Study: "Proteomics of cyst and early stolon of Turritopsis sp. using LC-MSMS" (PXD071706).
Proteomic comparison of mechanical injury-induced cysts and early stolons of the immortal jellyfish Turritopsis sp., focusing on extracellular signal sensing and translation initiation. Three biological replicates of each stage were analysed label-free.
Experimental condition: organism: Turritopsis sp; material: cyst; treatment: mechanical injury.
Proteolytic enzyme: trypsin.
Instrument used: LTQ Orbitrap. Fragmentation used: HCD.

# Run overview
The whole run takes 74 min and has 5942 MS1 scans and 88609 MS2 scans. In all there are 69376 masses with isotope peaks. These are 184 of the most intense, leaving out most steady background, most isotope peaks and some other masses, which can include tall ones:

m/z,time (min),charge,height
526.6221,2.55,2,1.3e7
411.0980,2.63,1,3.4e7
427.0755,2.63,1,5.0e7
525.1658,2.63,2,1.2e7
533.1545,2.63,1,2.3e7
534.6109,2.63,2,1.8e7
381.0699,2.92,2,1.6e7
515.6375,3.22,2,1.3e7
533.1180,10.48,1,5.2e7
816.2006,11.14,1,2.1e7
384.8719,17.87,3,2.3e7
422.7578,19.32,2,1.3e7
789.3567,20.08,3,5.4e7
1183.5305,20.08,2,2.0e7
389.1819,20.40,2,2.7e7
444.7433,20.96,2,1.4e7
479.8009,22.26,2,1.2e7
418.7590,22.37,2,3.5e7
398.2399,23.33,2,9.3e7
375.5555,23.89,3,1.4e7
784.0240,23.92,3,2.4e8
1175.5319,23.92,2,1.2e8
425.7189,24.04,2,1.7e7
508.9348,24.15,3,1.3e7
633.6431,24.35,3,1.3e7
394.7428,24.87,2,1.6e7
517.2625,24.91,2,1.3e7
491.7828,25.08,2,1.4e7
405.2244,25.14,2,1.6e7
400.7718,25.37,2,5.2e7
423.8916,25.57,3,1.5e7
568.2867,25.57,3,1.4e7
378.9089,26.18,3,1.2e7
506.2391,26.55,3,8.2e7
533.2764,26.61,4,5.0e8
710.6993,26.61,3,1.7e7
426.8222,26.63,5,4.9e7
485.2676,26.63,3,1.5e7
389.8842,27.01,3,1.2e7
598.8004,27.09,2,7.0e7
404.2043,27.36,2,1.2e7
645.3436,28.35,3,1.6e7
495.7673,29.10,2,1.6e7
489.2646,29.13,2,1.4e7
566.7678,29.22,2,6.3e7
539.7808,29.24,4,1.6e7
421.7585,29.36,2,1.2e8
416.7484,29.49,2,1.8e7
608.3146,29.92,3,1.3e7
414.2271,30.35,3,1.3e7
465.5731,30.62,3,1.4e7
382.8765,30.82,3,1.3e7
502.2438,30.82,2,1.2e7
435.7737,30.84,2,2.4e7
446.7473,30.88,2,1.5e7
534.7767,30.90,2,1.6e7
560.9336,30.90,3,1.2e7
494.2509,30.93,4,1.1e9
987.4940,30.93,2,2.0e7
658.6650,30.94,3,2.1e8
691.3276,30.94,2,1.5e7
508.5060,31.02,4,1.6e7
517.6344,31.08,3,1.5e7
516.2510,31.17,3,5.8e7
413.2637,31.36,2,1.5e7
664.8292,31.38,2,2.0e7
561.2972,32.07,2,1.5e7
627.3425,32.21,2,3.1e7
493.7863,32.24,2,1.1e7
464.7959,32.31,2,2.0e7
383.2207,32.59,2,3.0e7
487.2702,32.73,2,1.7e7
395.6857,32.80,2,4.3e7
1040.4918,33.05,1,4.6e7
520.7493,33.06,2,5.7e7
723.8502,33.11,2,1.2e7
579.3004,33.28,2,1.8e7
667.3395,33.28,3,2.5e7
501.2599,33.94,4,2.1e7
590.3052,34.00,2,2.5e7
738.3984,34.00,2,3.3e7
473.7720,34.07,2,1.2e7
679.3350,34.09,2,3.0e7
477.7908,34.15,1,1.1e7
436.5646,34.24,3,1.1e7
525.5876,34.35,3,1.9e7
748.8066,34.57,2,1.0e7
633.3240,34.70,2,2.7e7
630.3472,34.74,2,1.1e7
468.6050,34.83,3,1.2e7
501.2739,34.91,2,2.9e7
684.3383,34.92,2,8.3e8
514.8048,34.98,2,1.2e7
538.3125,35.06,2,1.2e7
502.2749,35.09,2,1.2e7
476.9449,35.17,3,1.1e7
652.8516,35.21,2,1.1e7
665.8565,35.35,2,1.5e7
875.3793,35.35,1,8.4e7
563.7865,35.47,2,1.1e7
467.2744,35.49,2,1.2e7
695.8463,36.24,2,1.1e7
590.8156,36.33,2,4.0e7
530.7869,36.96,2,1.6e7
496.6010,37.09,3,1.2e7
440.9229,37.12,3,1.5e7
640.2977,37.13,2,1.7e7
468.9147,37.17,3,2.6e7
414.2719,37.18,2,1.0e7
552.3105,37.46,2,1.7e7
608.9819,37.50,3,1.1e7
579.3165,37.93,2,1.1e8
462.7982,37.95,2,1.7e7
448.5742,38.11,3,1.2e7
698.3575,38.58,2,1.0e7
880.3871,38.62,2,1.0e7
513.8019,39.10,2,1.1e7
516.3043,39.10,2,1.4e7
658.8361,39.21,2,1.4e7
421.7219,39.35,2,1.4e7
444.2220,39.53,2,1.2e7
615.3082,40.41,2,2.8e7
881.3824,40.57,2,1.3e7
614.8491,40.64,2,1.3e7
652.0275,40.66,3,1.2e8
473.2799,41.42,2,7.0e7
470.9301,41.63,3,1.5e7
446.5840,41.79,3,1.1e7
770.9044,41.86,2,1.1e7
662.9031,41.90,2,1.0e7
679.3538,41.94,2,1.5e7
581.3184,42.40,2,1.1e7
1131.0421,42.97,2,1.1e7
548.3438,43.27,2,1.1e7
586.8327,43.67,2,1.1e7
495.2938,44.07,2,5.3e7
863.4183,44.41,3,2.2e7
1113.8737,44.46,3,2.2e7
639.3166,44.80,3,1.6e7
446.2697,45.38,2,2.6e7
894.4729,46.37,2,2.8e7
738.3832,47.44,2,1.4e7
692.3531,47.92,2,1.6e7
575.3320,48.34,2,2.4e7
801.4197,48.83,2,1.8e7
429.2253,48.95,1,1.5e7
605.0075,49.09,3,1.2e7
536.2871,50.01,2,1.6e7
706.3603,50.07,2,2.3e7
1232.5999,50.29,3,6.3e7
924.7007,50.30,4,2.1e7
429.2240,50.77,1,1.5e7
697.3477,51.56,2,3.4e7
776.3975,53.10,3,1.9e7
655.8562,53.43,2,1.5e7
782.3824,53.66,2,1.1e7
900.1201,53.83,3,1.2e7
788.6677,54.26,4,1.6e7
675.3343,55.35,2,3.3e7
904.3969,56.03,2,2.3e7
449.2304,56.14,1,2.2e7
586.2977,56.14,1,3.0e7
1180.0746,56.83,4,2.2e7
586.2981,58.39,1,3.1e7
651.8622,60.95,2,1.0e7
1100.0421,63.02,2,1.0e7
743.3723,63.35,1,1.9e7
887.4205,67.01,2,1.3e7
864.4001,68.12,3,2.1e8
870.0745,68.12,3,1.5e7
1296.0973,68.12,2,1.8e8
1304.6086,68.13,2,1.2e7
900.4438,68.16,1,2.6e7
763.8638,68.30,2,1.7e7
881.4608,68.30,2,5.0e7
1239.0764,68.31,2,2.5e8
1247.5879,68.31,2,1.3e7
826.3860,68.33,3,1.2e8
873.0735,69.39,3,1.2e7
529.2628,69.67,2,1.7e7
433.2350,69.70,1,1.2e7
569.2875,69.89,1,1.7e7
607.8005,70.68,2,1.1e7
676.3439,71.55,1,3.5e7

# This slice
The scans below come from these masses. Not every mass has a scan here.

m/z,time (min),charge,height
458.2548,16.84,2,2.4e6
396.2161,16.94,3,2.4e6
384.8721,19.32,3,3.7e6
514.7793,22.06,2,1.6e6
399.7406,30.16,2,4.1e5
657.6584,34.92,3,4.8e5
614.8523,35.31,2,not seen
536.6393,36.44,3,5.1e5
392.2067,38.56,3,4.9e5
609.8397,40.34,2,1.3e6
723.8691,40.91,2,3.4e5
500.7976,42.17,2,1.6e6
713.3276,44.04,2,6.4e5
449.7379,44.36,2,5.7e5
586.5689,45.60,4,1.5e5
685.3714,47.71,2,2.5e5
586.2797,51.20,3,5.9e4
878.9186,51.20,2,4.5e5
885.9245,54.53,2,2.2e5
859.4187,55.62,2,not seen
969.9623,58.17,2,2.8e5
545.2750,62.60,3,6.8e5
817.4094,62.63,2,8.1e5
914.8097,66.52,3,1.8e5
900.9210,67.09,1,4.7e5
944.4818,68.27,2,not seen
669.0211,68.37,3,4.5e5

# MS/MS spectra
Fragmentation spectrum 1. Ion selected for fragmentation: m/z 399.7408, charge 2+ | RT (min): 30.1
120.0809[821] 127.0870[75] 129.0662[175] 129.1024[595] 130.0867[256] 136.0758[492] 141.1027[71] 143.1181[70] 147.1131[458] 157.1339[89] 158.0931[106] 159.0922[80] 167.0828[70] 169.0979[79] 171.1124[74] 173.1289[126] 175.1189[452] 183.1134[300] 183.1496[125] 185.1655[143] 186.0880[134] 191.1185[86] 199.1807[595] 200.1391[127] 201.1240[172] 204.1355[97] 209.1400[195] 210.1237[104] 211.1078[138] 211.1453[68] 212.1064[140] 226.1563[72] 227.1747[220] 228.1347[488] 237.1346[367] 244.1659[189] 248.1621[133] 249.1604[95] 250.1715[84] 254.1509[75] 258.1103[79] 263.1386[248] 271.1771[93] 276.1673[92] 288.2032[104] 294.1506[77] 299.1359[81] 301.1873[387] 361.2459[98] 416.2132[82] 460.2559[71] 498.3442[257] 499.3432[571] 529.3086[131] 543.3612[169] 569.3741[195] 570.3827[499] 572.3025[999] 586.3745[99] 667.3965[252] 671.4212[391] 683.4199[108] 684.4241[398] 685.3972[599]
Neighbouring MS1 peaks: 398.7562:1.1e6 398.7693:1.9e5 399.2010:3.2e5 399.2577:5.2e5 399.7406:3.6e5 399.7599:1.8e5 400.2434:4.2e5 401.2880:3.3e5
Candidate: ILGVDGPK
Confidence: high, 99%
Peaks accounted for:
147.1131: y1
244.1659: y2
301.1873: y3
416.2132: y4
572.3025: y6
685.3972: y7
227.1747: b2
129.1024: y1-H2O
130.0867: y1-NH3
226.1563: y2-H2O
199.1807: a2

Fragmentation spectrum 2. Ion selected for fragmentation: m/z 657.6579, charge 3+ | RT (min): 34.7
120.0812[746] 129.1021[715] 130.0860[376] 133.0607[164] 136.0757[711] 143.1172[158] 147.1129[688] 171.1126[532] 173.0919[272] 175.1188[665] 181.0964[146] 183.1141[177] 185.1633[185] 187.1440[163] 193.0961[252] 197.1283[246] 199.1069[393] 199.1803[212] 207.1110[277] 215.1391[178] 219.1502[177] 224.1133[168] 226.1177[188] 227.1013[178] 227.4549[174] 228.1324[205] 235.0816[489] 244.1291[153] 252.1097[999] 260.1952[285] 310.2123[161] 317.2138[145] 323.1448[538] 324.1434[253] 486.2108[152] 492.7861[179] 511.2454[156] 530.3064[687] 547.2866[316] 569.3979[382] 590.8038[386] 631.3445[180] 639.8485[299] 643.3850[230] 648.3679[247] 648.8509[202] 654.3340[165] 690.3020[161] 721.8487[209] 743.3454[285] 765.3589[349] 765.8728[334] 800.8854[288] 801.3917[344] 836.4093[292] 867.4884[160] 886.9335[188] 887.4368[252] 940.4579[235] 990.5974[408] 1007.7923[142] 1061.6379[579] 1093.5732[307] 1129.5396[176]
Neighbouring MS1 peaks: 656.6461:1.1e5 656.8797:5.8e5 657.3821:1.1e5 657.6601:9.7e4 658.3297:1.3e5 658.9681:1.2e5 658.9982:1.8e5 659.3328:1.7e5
Candidate: TPTAASFDSPESHIGVAQR
Confidence: high, 99%
Peaks accounted for:
175.1188: y1
530.3064: y5
643.3850: y6
867.4884: y8
1093.5732: y10
547.2866: y10^2+
590.8038: y11^2+
721.8487: y13^2+
765.3589: y14^2+
800.8854: y15^2+
836.4093: y16^2+
886.9335: y17^2+
199.1069: b2
181.0964: b2-H2O
511.2454: b6-H2O
171.1126: a2
226.1177: TAA-H2O internal
228.1324: GVA internal
244.1291: TAA internal
120.0812: immonium F
801.3917: y15^2+ M+1
887.4368: y17^2+ M+1

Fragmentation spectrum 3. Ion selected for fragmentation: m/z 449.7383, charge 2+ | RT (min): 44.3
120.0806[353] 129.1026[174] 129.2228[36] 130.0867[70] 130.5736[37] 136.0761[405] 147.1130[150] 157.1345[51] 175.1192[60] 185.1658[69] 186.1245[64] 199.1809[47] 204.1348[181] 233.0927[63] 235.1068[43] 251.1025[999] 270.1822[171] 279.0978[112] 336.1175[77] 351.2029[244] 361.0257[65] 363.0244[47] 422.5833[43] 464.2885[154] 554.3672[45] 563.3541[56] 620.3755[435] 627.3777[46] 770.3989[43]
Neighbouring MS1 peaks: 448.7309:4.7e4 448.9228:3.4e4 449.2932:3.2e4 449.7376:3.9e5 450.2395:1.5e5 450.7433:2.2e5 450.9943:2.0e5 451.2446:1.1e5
Candidate: DYGVLFGK
Confidence: high, 99%
Peaks accounted for:
147.1130: y1
204.1348: y2
351.2029: y3
464.2885: y4
563.3541: y5
620.3755: y6
279.0978: b2
336.1175: b3
129.1026: y1-H2O
130.0867: y1-NH3
186.1245: y2-H2O
251.1025: a2
270.1822: GVL internal
120.0806: immonium F
136.0761: immonium Y

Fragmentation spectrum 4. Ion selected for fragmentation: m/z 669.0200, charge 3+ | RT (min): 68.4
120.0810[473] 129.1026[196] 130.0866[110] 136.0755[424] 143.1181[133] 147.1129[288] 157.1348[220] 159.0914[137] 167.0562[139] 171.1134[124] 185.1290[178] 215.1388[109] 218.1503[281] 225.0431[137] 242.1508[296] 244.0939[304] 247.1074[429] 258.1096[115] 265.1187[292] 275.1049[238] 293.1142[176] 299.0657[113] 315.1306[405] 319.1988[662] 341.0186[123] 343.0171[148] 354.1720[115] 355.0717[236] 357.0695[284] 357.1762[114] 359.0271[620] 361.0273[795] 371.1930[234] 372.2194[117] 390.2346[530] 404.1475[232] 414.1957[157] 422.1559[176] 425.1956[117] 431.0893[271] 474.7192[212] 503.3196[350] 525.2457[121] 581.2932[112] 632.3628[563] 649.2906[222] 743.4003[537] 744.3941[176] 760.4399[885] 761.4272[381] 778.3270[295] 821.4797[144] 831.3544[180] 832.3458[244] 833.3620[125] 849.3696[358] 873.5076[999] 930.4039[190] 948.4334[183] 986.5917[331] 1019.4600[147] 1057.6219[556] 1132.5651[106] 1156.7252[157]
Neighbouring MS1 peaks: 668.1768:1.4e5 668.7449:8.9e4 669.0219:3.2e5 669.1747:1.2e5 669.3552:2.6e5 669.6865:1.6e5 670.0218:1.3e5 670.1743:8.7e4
Candidate: EYEINEAVALLQELATAK
Confidence: high, 99%
Peaks accounted for:
147.1129: y1
218.1503: y2
319.1988: y3
390.2346: y4
503.3196: y5
632.3628: y6
873.5076: y8
986.5917: y9
1057.6219: y10
293.1142: b2
422.1559: b3
649.2906: b5
778.3270: b6
849.3696: b7
948.4334: b8
1019.4600: b9
1132.5651: b10
129.1026: y1-H2O
130.0866: y1-NH3
743.4003: y7-NH3
275.1049: b2-H2O
404.1475: b3-H2O
831.3544: b7-H2O
832.3458: b7-NH3
265.1187: a2
143.1181: AV-CO internal
157.1348: AL-CO internal
171.1134: AV internal
185.1290: AL internal
242.1508: LQ internal
244.0939: NE internal
258.1096: QE internal
315.1306: NEA internal
357.1762: EIN internal
371.1930: LQE internal
136.0755: immonium Y

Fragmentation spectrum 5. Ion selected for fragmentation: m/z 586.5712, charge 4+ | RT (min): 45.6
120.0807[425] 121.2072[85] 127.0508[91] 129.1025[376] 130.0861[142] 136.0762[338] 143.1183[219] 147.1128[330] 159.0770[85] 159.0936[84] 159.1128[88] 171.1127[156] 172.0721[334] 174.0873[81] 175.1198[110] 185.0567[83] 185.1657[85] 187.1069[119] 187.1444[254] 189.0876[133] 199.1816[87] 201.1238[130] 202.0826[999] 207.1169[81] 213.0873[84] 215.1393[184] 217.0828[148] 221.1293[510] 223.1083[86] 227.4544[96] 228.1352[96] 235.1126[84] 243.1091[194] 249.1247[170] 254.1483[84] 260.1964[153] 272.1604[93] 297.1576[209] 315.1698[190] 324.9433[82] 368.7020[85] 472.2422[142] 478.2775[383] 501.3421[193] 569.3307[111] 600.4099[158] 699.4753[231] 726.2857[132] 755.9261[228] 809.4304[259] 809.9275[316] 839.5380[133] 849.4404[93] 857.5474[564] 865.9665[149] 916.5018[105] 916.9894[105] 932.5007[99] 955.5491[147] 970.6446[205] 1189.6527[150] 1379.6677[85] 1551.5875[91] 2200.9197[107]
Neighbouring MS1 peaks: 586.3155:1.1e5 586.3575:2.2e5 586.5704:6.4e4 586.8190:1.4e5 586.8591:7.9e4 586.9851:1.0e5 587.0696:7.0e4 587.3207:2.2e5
Candidate: GNAVGLTLGFSHPVEHELPAGIK
Confidence: fairly high, 90%
Peaks accounted for:
147.1128: y1
260.1964: y2
159.1128: y3^2+
1189.6527: y11
809.4304: y15^2+
865.9665: y16^2+
172.0721: b2
243.1091: b3
129.1025: y1-H2O
130.0861: y1-NH3
120.0807: immonium F
809.9275: y15^2+ M+1

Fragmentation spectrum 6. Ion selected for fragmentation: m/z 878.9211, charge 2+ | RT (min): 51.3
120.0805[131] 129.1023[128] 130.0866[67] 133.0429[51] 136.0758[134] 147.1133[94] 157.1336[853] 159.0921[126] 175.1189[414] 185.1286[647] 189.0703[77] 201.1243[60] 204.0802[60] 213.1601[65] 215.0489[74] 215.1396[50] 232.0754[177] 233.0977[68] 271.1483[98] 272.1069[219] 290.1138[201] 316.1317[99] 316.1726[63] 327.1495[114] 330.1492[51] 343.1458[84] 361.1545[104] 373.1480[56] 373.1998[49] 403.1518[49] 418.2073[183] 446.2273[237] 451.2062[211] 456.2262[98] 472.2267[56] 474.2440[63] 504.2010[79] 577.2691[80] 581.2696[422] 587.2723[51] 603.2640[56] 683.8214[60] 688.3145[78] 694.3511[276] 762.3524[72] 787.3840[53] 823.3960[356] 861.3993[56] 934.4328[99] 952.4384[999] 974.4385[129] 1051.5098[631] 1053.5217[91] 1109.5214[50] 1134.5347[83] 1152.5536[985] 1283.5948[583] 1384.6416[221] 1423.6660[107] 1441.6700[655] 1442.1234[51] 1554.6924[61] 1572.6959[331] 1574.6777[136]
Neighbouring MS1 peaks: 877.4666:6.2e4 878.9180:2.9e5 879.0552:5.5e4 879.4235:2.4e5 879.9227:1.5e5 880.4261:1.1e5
Candidate: AIMGTMTVEEIYQDR
Confidence: high, 99%
Peaks accounted for:
175.1189: y1
418.2073: y3
581.2696: y4
694.3511: y5
823.3960: y6
952.4384: y7
1051.5098: y8
1152.5536: y9
1283.5948: y10
1384.6416: y11
1441.6700: y12
1572.6959: y13
185.1286: b2
316.1726: b3
474.2440: b5
934.4328: b9
1134.5347: y9-H2O
683.8214: y11-H2O^2+
1423.6660: y12-H2O
1554.6924: y13-H2O
456.2262: b5-H2O
587.2723: b6-H2O
688.3145: b7-H2O
787.3840: b8-H2O
157.1336: a2
189.0703: MG internal
201.1243: TV internal
233.0977: TM internal
136.0758: immonium Y

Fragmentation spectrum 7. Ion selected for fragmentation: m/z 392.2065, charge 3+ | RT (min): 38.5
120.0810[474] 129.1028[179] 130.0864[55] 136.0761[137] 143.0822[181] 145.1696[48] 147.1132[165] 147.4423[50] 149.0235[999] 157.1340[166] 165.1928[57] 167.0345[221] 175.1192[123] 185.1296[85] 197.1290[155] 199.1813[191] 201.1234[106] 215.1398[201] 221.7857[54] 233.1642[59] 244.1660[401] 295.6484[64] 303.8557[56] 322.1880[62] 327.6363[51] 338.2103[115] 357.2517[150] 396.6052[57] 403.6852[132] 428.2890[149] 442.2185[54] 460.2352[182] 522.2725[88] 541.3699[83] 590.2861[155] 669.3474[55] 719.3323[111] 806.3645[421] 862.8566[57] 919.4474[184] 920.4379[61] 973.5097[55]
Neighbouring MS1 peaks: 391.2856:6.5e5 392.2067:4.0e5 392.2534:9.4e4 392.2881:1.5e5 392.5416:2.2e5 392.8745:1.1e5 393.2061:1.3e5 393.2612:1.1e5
Candidate: AAILSEMHFR
Confidence: high, 99%
Peaks accounted for:
175.1192: y1
322.1880: y2
590.2861: y4
295.6484: y4^2+
719.3323: y5
806.3645: y6
403.6852: y6^2+
919.4474: y7
143.0822: b2
442.2185: y3-NH3
120.0810: immonium F

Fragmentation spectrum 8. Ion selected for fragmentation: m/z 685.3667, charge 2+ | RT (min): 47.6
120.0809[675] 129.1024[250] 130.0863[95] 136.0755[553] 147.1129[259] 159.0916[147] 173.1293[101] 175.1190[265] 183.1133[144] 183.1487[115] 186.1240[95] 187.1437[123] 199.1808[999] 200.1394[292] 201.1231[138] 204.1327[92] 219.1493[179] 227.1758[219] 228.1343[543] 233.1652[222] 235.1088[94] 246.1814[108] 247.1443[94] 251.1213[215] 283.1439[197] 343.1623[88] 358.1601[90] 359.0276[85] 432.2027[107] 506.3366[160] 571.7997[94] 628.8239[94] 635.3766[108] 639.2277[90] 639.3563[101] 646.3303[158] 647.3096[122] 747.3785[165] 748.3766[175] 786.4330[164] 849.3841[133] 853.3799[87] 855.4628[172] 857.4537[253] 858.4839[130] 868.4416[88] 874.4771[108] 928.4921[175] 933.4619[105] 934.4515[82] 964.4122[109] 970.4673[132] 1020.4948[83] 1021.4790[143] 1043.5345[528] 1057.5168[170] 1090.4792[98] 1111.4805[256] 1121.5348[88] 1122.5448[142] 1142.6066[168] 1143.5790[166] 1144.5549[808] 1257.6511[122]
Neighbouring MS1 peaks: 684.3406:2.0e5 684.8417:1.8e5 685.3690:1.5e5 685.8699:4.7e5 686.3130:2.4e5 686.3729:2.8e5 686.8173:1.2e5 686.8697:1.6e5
Candidate: INVDAAFHDLVR
Confidence: high, 99%
Peaks accounted for:
175.1190: y1
639.3563: y5
786.4330: y6
857.4537: y7
928.4921: y8
1043.5345: y9
1142.6066: y10
571.7997: y10^2+
628.8239: y11^2+
228.1343: b2
868.4416: b8
200.1394: a2
120.0809: immonium F

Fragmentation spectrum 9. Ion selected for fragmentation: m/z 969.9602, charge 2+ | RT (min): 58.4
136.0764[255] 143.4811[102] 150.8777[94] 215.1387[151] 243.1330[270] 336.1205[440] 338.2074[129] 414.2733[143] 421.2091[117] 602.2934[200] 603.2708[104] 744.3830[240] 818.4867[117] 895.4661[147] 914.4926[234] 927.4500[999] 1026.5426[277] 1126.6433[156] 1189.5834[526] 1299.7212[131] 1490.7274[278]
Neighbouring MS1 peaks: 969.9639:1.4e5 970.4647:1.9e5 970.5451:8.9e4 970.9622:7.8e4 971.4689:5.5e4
Candidate: YGDISDVYVPLDYYTR
Confidence: fairly high, 90%
Peaks accounted for:
602.2934: y4
927.4500: y7
1026.5426: y8
1189.5834: y9
1490.7274: y12
336.1205: b3
136.0764: immonium Y

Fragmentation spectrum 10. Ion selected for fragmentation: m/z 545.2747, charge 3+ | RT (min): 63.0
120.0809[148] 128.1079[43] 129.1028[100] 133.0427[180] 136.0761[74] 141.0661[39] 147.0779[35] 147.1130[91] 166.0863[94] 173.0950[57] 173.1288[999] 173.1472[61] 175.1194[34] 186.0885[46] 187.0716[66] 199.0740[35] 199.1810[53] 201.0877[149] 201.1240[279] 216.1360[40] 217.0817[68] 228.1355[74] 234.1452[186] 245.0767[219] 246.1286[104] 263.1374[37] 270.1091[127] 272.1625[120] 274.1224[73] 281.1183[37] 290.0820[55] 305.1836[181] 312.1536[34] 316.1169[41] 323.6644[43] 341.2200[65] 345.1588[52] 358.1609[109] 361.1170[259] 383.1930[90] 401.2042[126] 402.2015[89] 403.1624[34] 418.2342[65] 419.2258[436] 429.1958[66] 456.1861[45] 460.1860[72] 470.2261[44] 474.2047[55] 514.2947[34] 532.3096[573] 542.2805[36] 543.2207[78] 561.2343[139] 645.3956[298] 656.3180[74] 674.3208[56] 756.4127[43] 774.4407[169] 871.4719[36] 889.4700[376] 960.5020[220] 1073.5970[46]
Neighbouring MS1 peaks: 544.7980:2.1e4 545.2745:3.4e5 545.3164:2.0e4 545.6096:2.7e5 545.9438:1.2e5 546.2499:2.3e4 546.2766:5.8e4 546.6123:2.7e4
Candidate: SIAEC(cam)LADELINASK
Confidence: high, 99%
Peaks accounted for:
147.1130: y1
234.1452: y2
305.1836: y3
419.2258: y4
532.3096: y5
645.3956: y6
774.4407: y7
889.4700: y8
960.5020: y9
1073.5970: y10
201.1240: b2
272.1625: b3
401.2042: b4
561.2343: b5
674.3208: b6
129.1028: y1-H2O
216.1360: y2-H2O
402.2015: y4-NH3
514.2947: y5-H2O
383.1930: b4-H2O
543.2207: b5-H2O
656.3180: b6-H2O
173.1288: a2
186.0885: NA internal
187.0716: AD internal
201.0877: AE internal
217.0817: DE-CO internal
228.1355: IN internal
245.0767: DE internal
246.1286: C(cam)L-CO internal
274.1224: C(cam)L internal
290.0820: EC(cam) internal
316.1169: ADE internal
341.2200: LIN internal
345.1588: C(cam)LA internal
358.1609: DEL internal
361.1170: AEC(cam) internal
429.1958: LADE internal
460.1860: C(cam)LAD internal
474.2047: IAEC(cam) internal
133.0427: immonium C(cam)

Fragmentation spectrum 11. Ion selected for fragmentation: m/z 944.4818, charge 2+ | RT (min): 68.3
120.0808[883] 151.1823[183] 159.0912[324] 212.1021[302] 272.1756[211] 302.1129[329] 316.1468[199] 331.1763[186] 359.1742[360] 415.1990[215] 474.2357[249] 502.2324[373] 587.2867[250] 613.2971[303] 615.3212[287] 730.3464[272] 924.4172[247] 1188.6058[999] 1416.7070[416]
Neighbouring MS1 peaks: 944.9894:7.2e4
Candidate: (+26)-QGFIDLPEFPFGLEPR
Confidence: low, 40%
Not ruled out: anything else (low, 60%)
Peaks accounted for:
272.1756: y2
1188.6058: y10
1416.7070: y12
212.1021: b2
359.1742: b3
587.2867: b5
331.1763: a3
120.0808: immonium F

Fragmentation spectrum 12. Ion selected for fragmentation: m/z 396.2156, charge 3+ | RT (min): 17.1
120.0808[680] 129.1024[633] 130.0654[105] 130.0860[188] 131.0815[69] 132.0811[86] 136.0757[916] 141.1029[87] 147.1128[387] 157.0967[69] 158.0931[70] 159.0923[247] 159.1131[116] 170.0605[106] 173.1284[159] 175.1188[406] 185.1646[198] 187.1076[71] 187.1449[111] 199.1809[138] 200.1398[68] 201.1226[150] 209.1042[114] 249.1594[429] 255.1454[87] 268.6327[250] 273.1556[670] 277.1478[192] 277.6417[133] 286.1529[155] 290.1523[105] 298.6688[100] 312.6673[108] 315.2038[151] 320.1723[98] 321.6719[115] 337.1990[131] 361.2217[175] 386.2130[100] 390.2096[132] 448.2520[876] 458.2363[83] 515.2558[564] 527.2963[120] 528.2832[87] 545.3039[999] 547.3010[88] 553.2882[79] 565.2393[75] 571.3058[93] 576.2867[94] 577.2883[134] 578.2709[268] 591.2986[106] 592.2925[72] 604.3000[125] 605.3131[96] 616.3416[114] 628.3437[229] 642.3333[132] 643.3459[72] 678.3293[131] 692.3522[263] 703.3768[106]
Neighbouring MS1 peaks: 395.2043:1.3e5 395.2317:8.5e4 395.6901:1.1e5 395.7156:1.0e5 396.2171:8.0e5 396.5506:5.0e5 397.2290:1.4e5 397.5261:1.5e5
Candidate: KAHFSAPSSVR
Confidence: high, 99%
Peaks accounted for:
175.1188: y1
361.2217: y3
448.2520: y4
545.3039: y5
273.1556: y5^2+
616.3416: y6
703.3768: y7
200.1398: b2
337.1990: b3
571.3058: b5
286.1529: b5^2+
642.3333: b6
321.6719: b6^2+
158.0931: y1-NH3
527.2963: y5-H2O
528.2832: y5-NH3
320.1723: b3-NH3
553.2882: b5-H2O
277.1478: b5-H2O^2+
277.6417: b5-NH3^2+
312.6673: b6-H2O^2+
390.2096: parent-H2O^3+
159.1131: SV-CO internal
187.1076: SV internal
209.1042: AH internal
120.0808: immonium F

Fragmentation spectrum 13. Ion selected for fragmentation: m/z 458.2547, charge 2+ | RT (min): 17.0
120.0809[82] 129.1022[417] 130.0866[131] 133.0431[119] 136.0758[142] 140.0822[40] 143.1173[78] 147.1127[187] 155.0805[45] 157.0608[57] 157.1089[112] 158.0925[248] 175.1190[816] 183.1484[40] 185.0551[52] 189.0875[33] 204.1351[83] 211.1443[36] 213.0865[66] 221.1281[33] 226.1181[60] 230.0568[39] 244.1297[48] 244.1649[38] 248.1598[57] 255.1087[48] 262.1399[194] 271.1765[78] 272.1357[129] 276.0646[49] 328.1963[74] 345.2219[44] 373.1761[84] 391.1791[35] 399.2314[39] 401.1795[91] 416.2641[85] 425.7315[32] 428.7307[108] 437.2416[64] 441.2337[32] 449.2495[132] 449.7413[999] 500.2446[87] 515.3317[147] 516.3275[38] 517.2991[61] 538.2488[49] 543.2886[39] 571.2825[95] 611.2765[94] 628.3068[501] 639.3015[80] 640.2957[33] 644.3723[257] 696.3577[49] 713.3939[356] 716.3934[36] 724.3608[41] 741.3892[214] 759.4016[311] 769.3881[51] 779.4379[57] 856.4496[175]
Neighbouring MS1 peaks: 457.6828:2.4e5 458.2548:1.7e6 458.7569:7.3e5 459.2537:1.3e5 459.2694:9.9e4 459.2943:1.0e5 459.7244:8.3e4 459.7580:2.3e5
Candidate: RDEVAGIR
Confidence: high, 99%
Peaks accounted for:
175.1190: y1
345.2219: y3
416.2641: y4
515.3317: y5
644.3723: y6
759.4016: y7
272.1357: b2
401.1795: b3
500.2446: b4
571.2825: b5
628.3068: b6
741.3892: b7
157.1089: y1-H2O
158.0925: y1-NH3
271.1765: y2-NH3
328.1963: y3-NH3
399.2314: y4-NH3
255.1087: b2-NH3
611.2765: b6-NH3
724.3608: b7-NH3
543.2886: a5
713.3939: a7
449.2495: parent-H2O^2+
449.7413: parent-NH3^2+

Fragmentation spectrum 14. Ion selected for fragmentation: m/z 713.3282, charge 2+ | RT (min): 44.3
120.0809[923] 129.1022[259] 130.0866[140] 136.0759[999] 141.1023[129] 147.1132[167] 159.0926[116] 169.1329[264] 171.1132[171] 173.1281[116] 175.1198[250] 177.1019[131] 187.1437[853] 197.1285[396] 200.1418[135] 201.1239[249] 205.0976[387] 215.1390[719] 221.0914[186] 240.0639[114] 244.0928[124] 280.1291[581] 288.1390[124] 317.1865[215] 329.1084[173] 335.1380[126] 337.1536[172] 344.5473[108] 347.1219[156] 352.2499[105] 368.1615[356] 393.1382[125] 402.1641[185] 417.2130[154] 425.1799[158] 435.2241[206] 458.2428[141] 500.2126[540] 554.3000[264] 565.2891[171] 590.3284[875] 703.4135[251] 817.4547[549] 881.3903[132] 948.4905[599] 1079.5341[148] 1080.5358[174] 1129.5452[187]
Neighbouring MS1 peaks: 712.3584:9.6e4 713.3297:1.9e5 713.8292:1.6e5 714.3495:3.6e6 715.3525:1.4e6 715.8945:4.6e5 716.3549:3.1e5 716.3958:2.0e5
Candidate: DSSGMMNLGGSLTR
Confidence: fairly high, 90%
Peaks accounted for:
175.1198: y1
590.3284: y6
703.4135: y7
817.4547: y8
948.4905: y9
1079.5341: y10
347.1219: b4
329.1084: b4-H2O
1080.5358: y10 M+1

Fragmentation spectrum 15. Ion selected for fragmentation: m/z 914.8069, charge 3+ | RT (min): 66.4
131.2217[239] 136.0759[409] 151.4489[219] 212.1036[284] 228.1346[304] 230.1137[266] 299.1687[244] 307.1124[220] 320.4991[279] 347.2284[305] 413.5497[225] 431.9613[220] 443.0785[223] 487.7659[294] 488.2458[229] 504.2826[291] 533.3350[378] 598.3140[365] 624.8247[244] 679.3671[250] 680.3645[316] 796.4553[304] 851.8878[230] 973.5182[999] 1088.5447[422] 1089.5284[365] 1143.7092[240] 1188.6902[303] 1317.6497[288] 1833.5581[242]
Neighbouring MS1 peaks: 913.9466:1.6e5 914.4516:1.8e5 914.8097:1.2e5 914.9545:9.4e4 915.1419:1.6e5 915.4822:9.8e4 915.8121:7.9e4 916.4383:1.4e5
Candidate: QLIDQVVQTALSETQDPEDVSVTVK
Confidence: fairly high, 90%
Peaks accounted for:
347.2284: y3
973.5182: y9
1088.5447: y10
1317.6497: y12
598.3140: b5
796.4553: b7
680.3645: b6-NH3

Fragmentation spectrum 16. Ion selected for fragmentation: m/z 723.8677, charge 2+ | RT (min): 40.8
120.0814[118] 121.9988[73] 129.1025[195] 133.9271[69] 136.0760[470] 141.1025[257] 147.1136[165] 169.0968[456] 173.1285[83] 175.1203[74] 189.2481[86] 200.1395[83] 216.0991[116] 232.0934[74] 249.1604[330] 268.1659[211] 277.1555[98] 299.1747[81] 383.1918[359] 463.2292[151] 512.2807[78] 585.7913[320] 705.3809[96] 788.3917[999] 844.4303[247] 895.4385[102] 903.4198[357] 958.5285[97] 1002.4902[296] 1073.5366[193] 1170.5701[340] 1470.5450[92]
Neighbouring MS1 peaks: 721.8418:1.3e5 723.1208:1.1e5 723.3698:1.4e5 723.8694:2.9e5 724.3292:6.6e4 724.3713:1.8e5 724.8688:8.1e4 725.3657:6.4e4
Candidate: IYPAVDPLDSNSR
Confidence: high, 99%
Peaks accounted for:
175.1203: y1
463.2292: y4
788.3917: y7
903.4198: y8
1002.4902: y9
1073.5366: y10
1170.5701: y11
585.7913: y11^2+
277.1555: b2
249.1604: a2
141.1025: PA-CO internal
169.0968: PA internal
268.1659: PAV internal
383.1918: PAVD internal
136.0760: immonium Y

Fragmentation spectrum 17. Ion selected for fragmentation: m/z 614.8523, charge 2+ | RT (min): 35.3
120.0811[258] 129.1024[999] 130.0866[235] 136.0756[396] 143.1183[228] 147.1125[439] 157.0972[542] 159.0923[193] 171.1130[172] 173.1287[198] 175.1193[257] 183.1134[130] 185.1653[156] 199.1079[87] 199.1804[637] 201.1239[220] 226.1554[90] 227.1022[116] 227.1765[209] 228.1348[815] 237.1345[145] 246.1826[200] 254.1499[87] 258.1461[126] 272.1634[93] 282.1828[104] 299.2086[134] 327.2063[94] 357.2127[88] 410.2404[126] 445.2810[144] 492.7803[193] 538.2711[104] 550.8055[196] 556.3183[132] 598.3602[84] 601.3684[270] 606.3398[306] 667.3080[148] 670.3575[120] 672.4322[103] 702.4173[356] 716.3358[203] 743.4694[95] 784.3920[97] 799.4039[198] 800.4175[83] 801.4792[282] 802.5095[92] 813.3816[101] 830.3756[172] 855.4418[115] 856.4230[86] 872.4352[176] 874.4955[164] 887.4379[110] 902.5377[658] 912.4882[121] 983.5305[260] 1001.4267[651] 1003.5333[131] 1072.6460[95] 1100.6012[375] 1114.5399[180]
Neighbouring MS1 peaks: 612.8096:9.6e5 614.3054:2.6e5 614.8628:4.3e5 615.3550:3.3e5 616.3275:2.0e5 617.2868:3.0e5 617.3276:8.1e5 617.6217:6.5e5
Candidate: KPEMALELAVK
Confidence: high, 99%
Peaks accounted for:
147.1125: y1
246.1826: y2
672.4322: y6
743.4694: y7
874.4955: y8
1003.5333: y9
1100.6012: y10
550.8055: y10^2+
226.1554: b2
670.3575: b6
799.4039: b7
912.4882: b8
983.5305: b9
129.1024: y1-H2O
130.0866: y1-NH3
299.2086: y3-H2O
327.2063: a3
606.3398: parent-NH3^2+
Looks chimeric with: GVAVTVTGVAQVK (2+), giving b2 157.0972, b3 228.1348, y4 445.2810, y6 601.3684, y7 702.4173, y8 801.4792, y9 902.5377

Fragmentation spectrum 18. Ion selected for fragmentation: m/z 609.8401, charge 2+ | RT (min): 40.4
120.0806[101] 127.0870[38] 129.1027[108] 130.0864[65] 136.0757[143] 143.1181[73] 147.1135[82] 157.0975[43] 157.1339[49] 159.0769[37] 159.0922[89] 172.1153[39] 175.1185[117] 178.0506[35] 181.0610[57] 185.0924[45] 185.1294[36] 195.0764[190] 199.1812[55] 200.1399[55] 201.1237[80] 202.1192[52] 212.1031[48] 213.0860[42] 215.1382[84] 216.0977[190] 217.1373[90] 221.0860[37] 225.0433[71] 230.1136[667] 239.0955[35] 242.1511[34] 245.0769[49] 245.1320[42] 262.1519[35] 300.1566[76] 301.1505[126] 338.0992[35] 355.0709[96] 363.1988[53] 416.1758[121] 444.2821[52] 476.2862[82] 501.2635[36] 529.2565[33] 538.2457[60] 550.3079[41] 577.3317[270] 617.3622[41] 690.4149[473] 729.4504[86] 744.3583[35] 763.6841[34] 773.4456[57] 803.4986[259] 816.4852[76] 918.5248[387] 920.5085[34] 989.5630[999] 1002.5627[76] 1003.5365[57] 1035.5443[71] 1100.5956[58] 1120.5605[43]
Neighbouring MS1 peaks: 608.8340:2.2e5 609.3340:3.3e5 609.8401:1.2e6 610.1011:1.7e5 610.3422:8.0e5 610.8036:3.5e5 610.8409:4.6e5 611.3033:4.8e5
Candidate: TQADILTLTSR
Confidence: high, 99%
Peaks accounted for:
175.1185: y1
262.1519: y2
363.1988: y3
476.2862: y4
577.3317: y5
690.4149: y6
803.4986: y7
918.5248: y8
989.5630: y9
230.1136: b2
301.1505: b3
416.1758: b4
529.2565: b5
1100.5956: y10-NH3
550.3079: y10-H2O^2+
212.1031: b2-H2O
213.0860: b2-NH3
202.1192: a2
501.2635: a5
215.1382: LT internal
300.1566: ADI internal

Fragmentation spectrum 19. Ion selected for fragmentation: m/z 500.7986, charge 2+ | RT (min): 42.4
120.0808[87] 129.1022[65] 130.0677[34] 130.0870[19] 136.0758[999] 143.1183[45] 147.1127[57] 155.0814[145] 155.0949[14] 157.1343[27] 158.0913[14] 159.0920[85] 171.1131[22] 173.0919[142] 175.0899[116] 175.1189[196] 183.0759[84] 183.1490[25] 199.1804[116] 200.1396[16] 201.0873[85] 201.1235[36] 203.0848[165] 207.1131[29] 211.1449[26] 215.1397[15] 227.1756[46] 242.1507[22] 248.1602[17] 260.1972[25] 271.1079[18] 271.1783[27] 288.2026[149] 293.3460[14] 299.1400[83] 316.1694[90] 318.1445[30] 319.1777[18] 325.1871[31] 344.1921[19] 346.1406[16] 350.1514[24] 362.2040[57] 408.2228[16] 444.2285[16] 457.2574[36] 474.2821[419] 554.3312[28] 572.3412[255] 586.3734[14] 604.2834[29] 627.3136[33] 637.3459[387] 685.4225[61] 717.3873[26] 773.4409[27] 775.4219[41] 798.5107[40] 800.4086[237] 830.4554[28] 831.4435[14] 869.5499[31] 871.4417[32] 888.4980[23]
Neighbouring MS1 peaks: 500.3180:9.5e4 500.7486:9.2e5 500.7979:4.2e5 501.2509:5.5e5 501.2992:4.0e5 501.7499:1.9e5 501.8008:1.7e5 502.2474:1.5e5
Candidate: MALLPLNTK
Confidence: low, 50%
Not ruled out: MAILPLNTK (low, 50%)
Peaks accounted for, assuming the first:
147.1127: y1
248.1602: y2
362.2040: y3
572.3412: y5
685.4225: y6
798.5107: y7
869.5499: y8
203.0848: b2
316.1694: b3
129.1022: y1-H2O
130.0870: y1-NH3
344.1921: y3-H2O
554.3312: y5-H2O
175.0899: a2
Looks chimeric with: EAYYWLR (2+), giving y1 175.1189, b2 201.0873, y2 288.2026, y3 474.2821, y4 637.3459, y5 800.4086, y6 871.4417

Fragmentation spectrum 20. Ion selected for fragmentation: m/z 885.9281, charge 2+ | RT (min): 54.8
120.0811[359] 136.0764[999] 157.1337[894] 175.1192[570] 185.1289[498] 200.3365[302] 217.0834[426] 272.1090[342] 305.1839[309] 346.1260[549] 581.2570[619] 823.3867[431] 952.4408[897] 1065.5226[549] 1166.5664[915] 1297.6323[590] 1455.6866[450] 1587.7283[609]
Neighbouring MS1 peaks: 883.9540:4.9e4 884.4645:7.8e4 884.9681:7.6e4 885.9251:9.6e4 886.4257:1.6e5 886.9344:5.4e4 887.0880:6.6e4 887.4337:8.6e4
Candidate: none found

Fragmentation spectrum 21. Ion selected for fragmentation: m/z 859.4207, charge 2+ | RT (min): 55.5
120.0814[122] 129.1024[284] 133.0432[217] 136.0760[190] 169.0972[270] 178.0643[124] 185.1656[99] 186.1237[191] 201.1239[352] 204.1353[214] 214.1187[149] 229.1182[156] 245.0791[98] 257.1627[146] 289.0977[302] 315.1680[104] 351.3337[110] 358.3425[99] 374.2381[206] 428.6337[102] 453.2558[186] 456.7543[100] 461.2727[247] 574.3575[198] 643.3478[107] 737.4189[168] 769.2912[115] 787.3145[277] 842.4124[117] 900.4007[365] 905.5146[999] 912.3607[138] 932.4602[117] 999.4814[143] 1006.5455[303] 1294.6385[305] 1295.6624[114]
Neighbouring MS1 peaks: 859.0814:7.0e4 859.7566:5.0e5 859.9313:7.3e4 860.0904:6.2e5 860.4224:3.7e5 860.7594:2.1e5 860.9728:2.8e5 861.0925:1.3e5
Candidate: no confident match

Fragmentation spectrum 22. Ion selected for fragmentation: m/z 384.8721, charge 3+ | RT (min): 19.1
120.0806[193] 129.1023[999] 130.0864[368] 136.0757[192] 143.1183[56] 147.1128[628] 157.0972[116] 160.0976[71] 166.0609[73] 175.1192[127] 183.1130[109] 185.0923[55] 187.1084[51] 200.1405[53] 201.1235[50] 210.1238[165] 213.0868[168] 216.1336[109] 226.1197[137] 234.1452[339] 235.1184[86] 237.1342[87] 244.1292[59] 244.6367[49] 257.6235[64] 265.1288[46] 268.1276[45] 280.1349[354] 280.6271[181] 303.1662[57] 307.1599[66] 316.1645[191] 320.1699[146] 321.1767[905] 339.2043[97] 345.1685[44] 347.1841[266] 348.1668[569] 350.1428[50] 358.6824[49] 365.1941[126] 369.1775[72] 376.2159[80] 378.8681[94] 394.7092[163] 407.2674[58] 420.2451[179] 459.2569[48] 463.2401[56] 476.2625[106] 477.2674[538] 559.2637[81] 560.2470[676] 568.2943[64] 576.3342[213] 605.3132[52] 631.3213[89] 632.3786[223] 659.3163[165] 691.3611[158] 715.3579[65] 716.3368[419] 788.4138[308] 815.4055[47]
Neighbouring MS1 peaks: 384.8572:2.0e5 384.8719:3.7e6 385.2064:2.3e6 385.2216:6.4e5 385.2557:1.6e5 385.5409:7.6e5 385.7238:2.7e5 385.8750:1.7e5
Candidate: QVHPDVGVSSK
Confidence: high, 99%
Peaks accounted for:
147.1128: y1
234.1452: y2
321.1767: y3
420.2451: y4
477.2674: y5
576.3342: y6
691.3611: y7
788.4138: y8
394.7092: y8^2+
463.2401: y9^2+
365.1941: b3
129.1023: y1-H2O
130.0864: y1-NH3
216.1336: y2-H2O
303.1662: y3-H2O
459.2569: y5-H2O
210.1238: b2-H2O
347.1841: b3-H2O
348.1668: b3-NH3
559.2637: b5-H2O
560.2470: b5-NH3
280.1349: b5-H2O^2+
280.6271: b5-NH3^2+
659.3163: b6-NH3
715.3579: b7-H2O
716.3368: b7-NH3
815.4055: b8-NH3
200.1405: a2
378.8681: parent-H2O^3+
157.0972: VG internal
185.0923: PD-CO internal
187.1084: VS internal
213.0868: PD internal
226.1197: GVS-H2O internal
235.1184: HP internal
237.1342: VH internal
244.1292: GVS internal
350.1428: HPD internal
369.1775: PDVG internal

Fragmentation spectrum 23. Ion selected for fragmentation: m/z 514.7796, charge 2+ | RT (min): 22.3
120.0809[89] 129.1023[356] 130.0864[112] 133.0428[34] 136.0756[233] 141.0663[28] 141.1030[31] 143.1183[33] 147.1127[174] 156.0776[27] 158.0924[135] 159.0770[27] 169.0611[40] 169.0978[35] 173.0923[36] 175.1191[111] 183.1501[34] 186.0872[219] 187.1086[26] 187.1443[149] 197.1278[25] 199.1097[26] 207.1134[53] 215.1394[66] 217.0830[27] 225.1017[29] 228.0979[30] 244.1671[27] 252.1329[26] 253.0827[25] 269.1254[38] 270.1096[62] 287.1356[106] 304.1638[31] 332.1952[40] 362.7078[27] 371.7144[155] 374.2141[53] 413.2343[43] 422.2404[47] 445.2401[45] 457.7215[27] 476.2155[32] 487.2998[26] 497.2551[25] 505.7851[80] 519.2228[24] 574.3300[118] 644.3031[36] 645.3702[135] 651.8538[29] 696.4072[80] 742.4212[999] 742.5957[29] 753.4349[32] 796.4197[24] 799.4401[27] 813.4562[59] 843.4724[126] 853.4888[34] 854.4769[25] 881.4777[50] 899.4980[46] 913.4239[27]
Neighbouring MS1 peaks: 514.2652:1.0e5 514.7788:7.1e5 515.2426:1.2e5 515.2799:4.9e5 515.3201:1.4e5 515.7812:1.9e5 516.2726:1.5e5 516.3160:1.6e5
Candidate: unknown

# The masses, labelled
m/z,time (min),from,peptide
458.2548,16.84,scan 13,RDEVAGIR
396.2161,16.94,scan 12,KAHFSAPSSVR
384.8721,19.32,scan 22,QVHPDVGVSSK
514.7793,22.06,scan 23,unlabelled
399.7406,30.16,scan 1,ILGVDGPK
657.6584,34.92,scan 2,TPTAASFDSPESHIGVAQR
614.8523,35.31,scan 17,KPEMALELAVK
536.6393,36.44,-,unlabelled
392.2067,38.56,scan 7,AAILSEMHFR
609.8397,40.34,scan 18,TQADILTLTSR
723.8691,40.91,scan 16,IYPAVDPLDSNSR
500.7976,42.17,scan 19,MALLPLNTK (I or L uncertain)
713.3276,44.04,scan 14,DSSGMMNLGGSLTR
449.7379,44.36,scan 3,DYGVLFGK
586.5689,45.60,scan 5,GNAVGLTLGFSHPVEHELPAGIK
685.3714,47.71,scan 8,INVDAAFHDLVR
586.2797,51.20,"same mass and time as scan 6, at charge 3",AIMGTMTVEEIYQDR
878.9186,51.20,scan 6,AIMGTMTVEEIYQDR
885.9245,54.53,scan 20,unlabelled
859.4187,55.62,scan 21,unlabelled
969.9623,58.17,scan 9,YGDISDVYVPLDYYTR
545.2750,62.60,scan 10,SIAEC(cam)LADELINASK
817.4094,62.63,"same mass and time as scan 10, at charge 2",SIAEC(cam)LADELINASK
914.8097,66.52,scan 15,QLIDQVVQTALSETQDPEDVSVTVK
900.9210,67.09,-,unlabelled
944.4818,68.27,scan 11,(+26)-QGFIDLPEFPFGLEPR (only a guess)
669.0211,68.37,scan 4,EYEINEAVALLQELATAK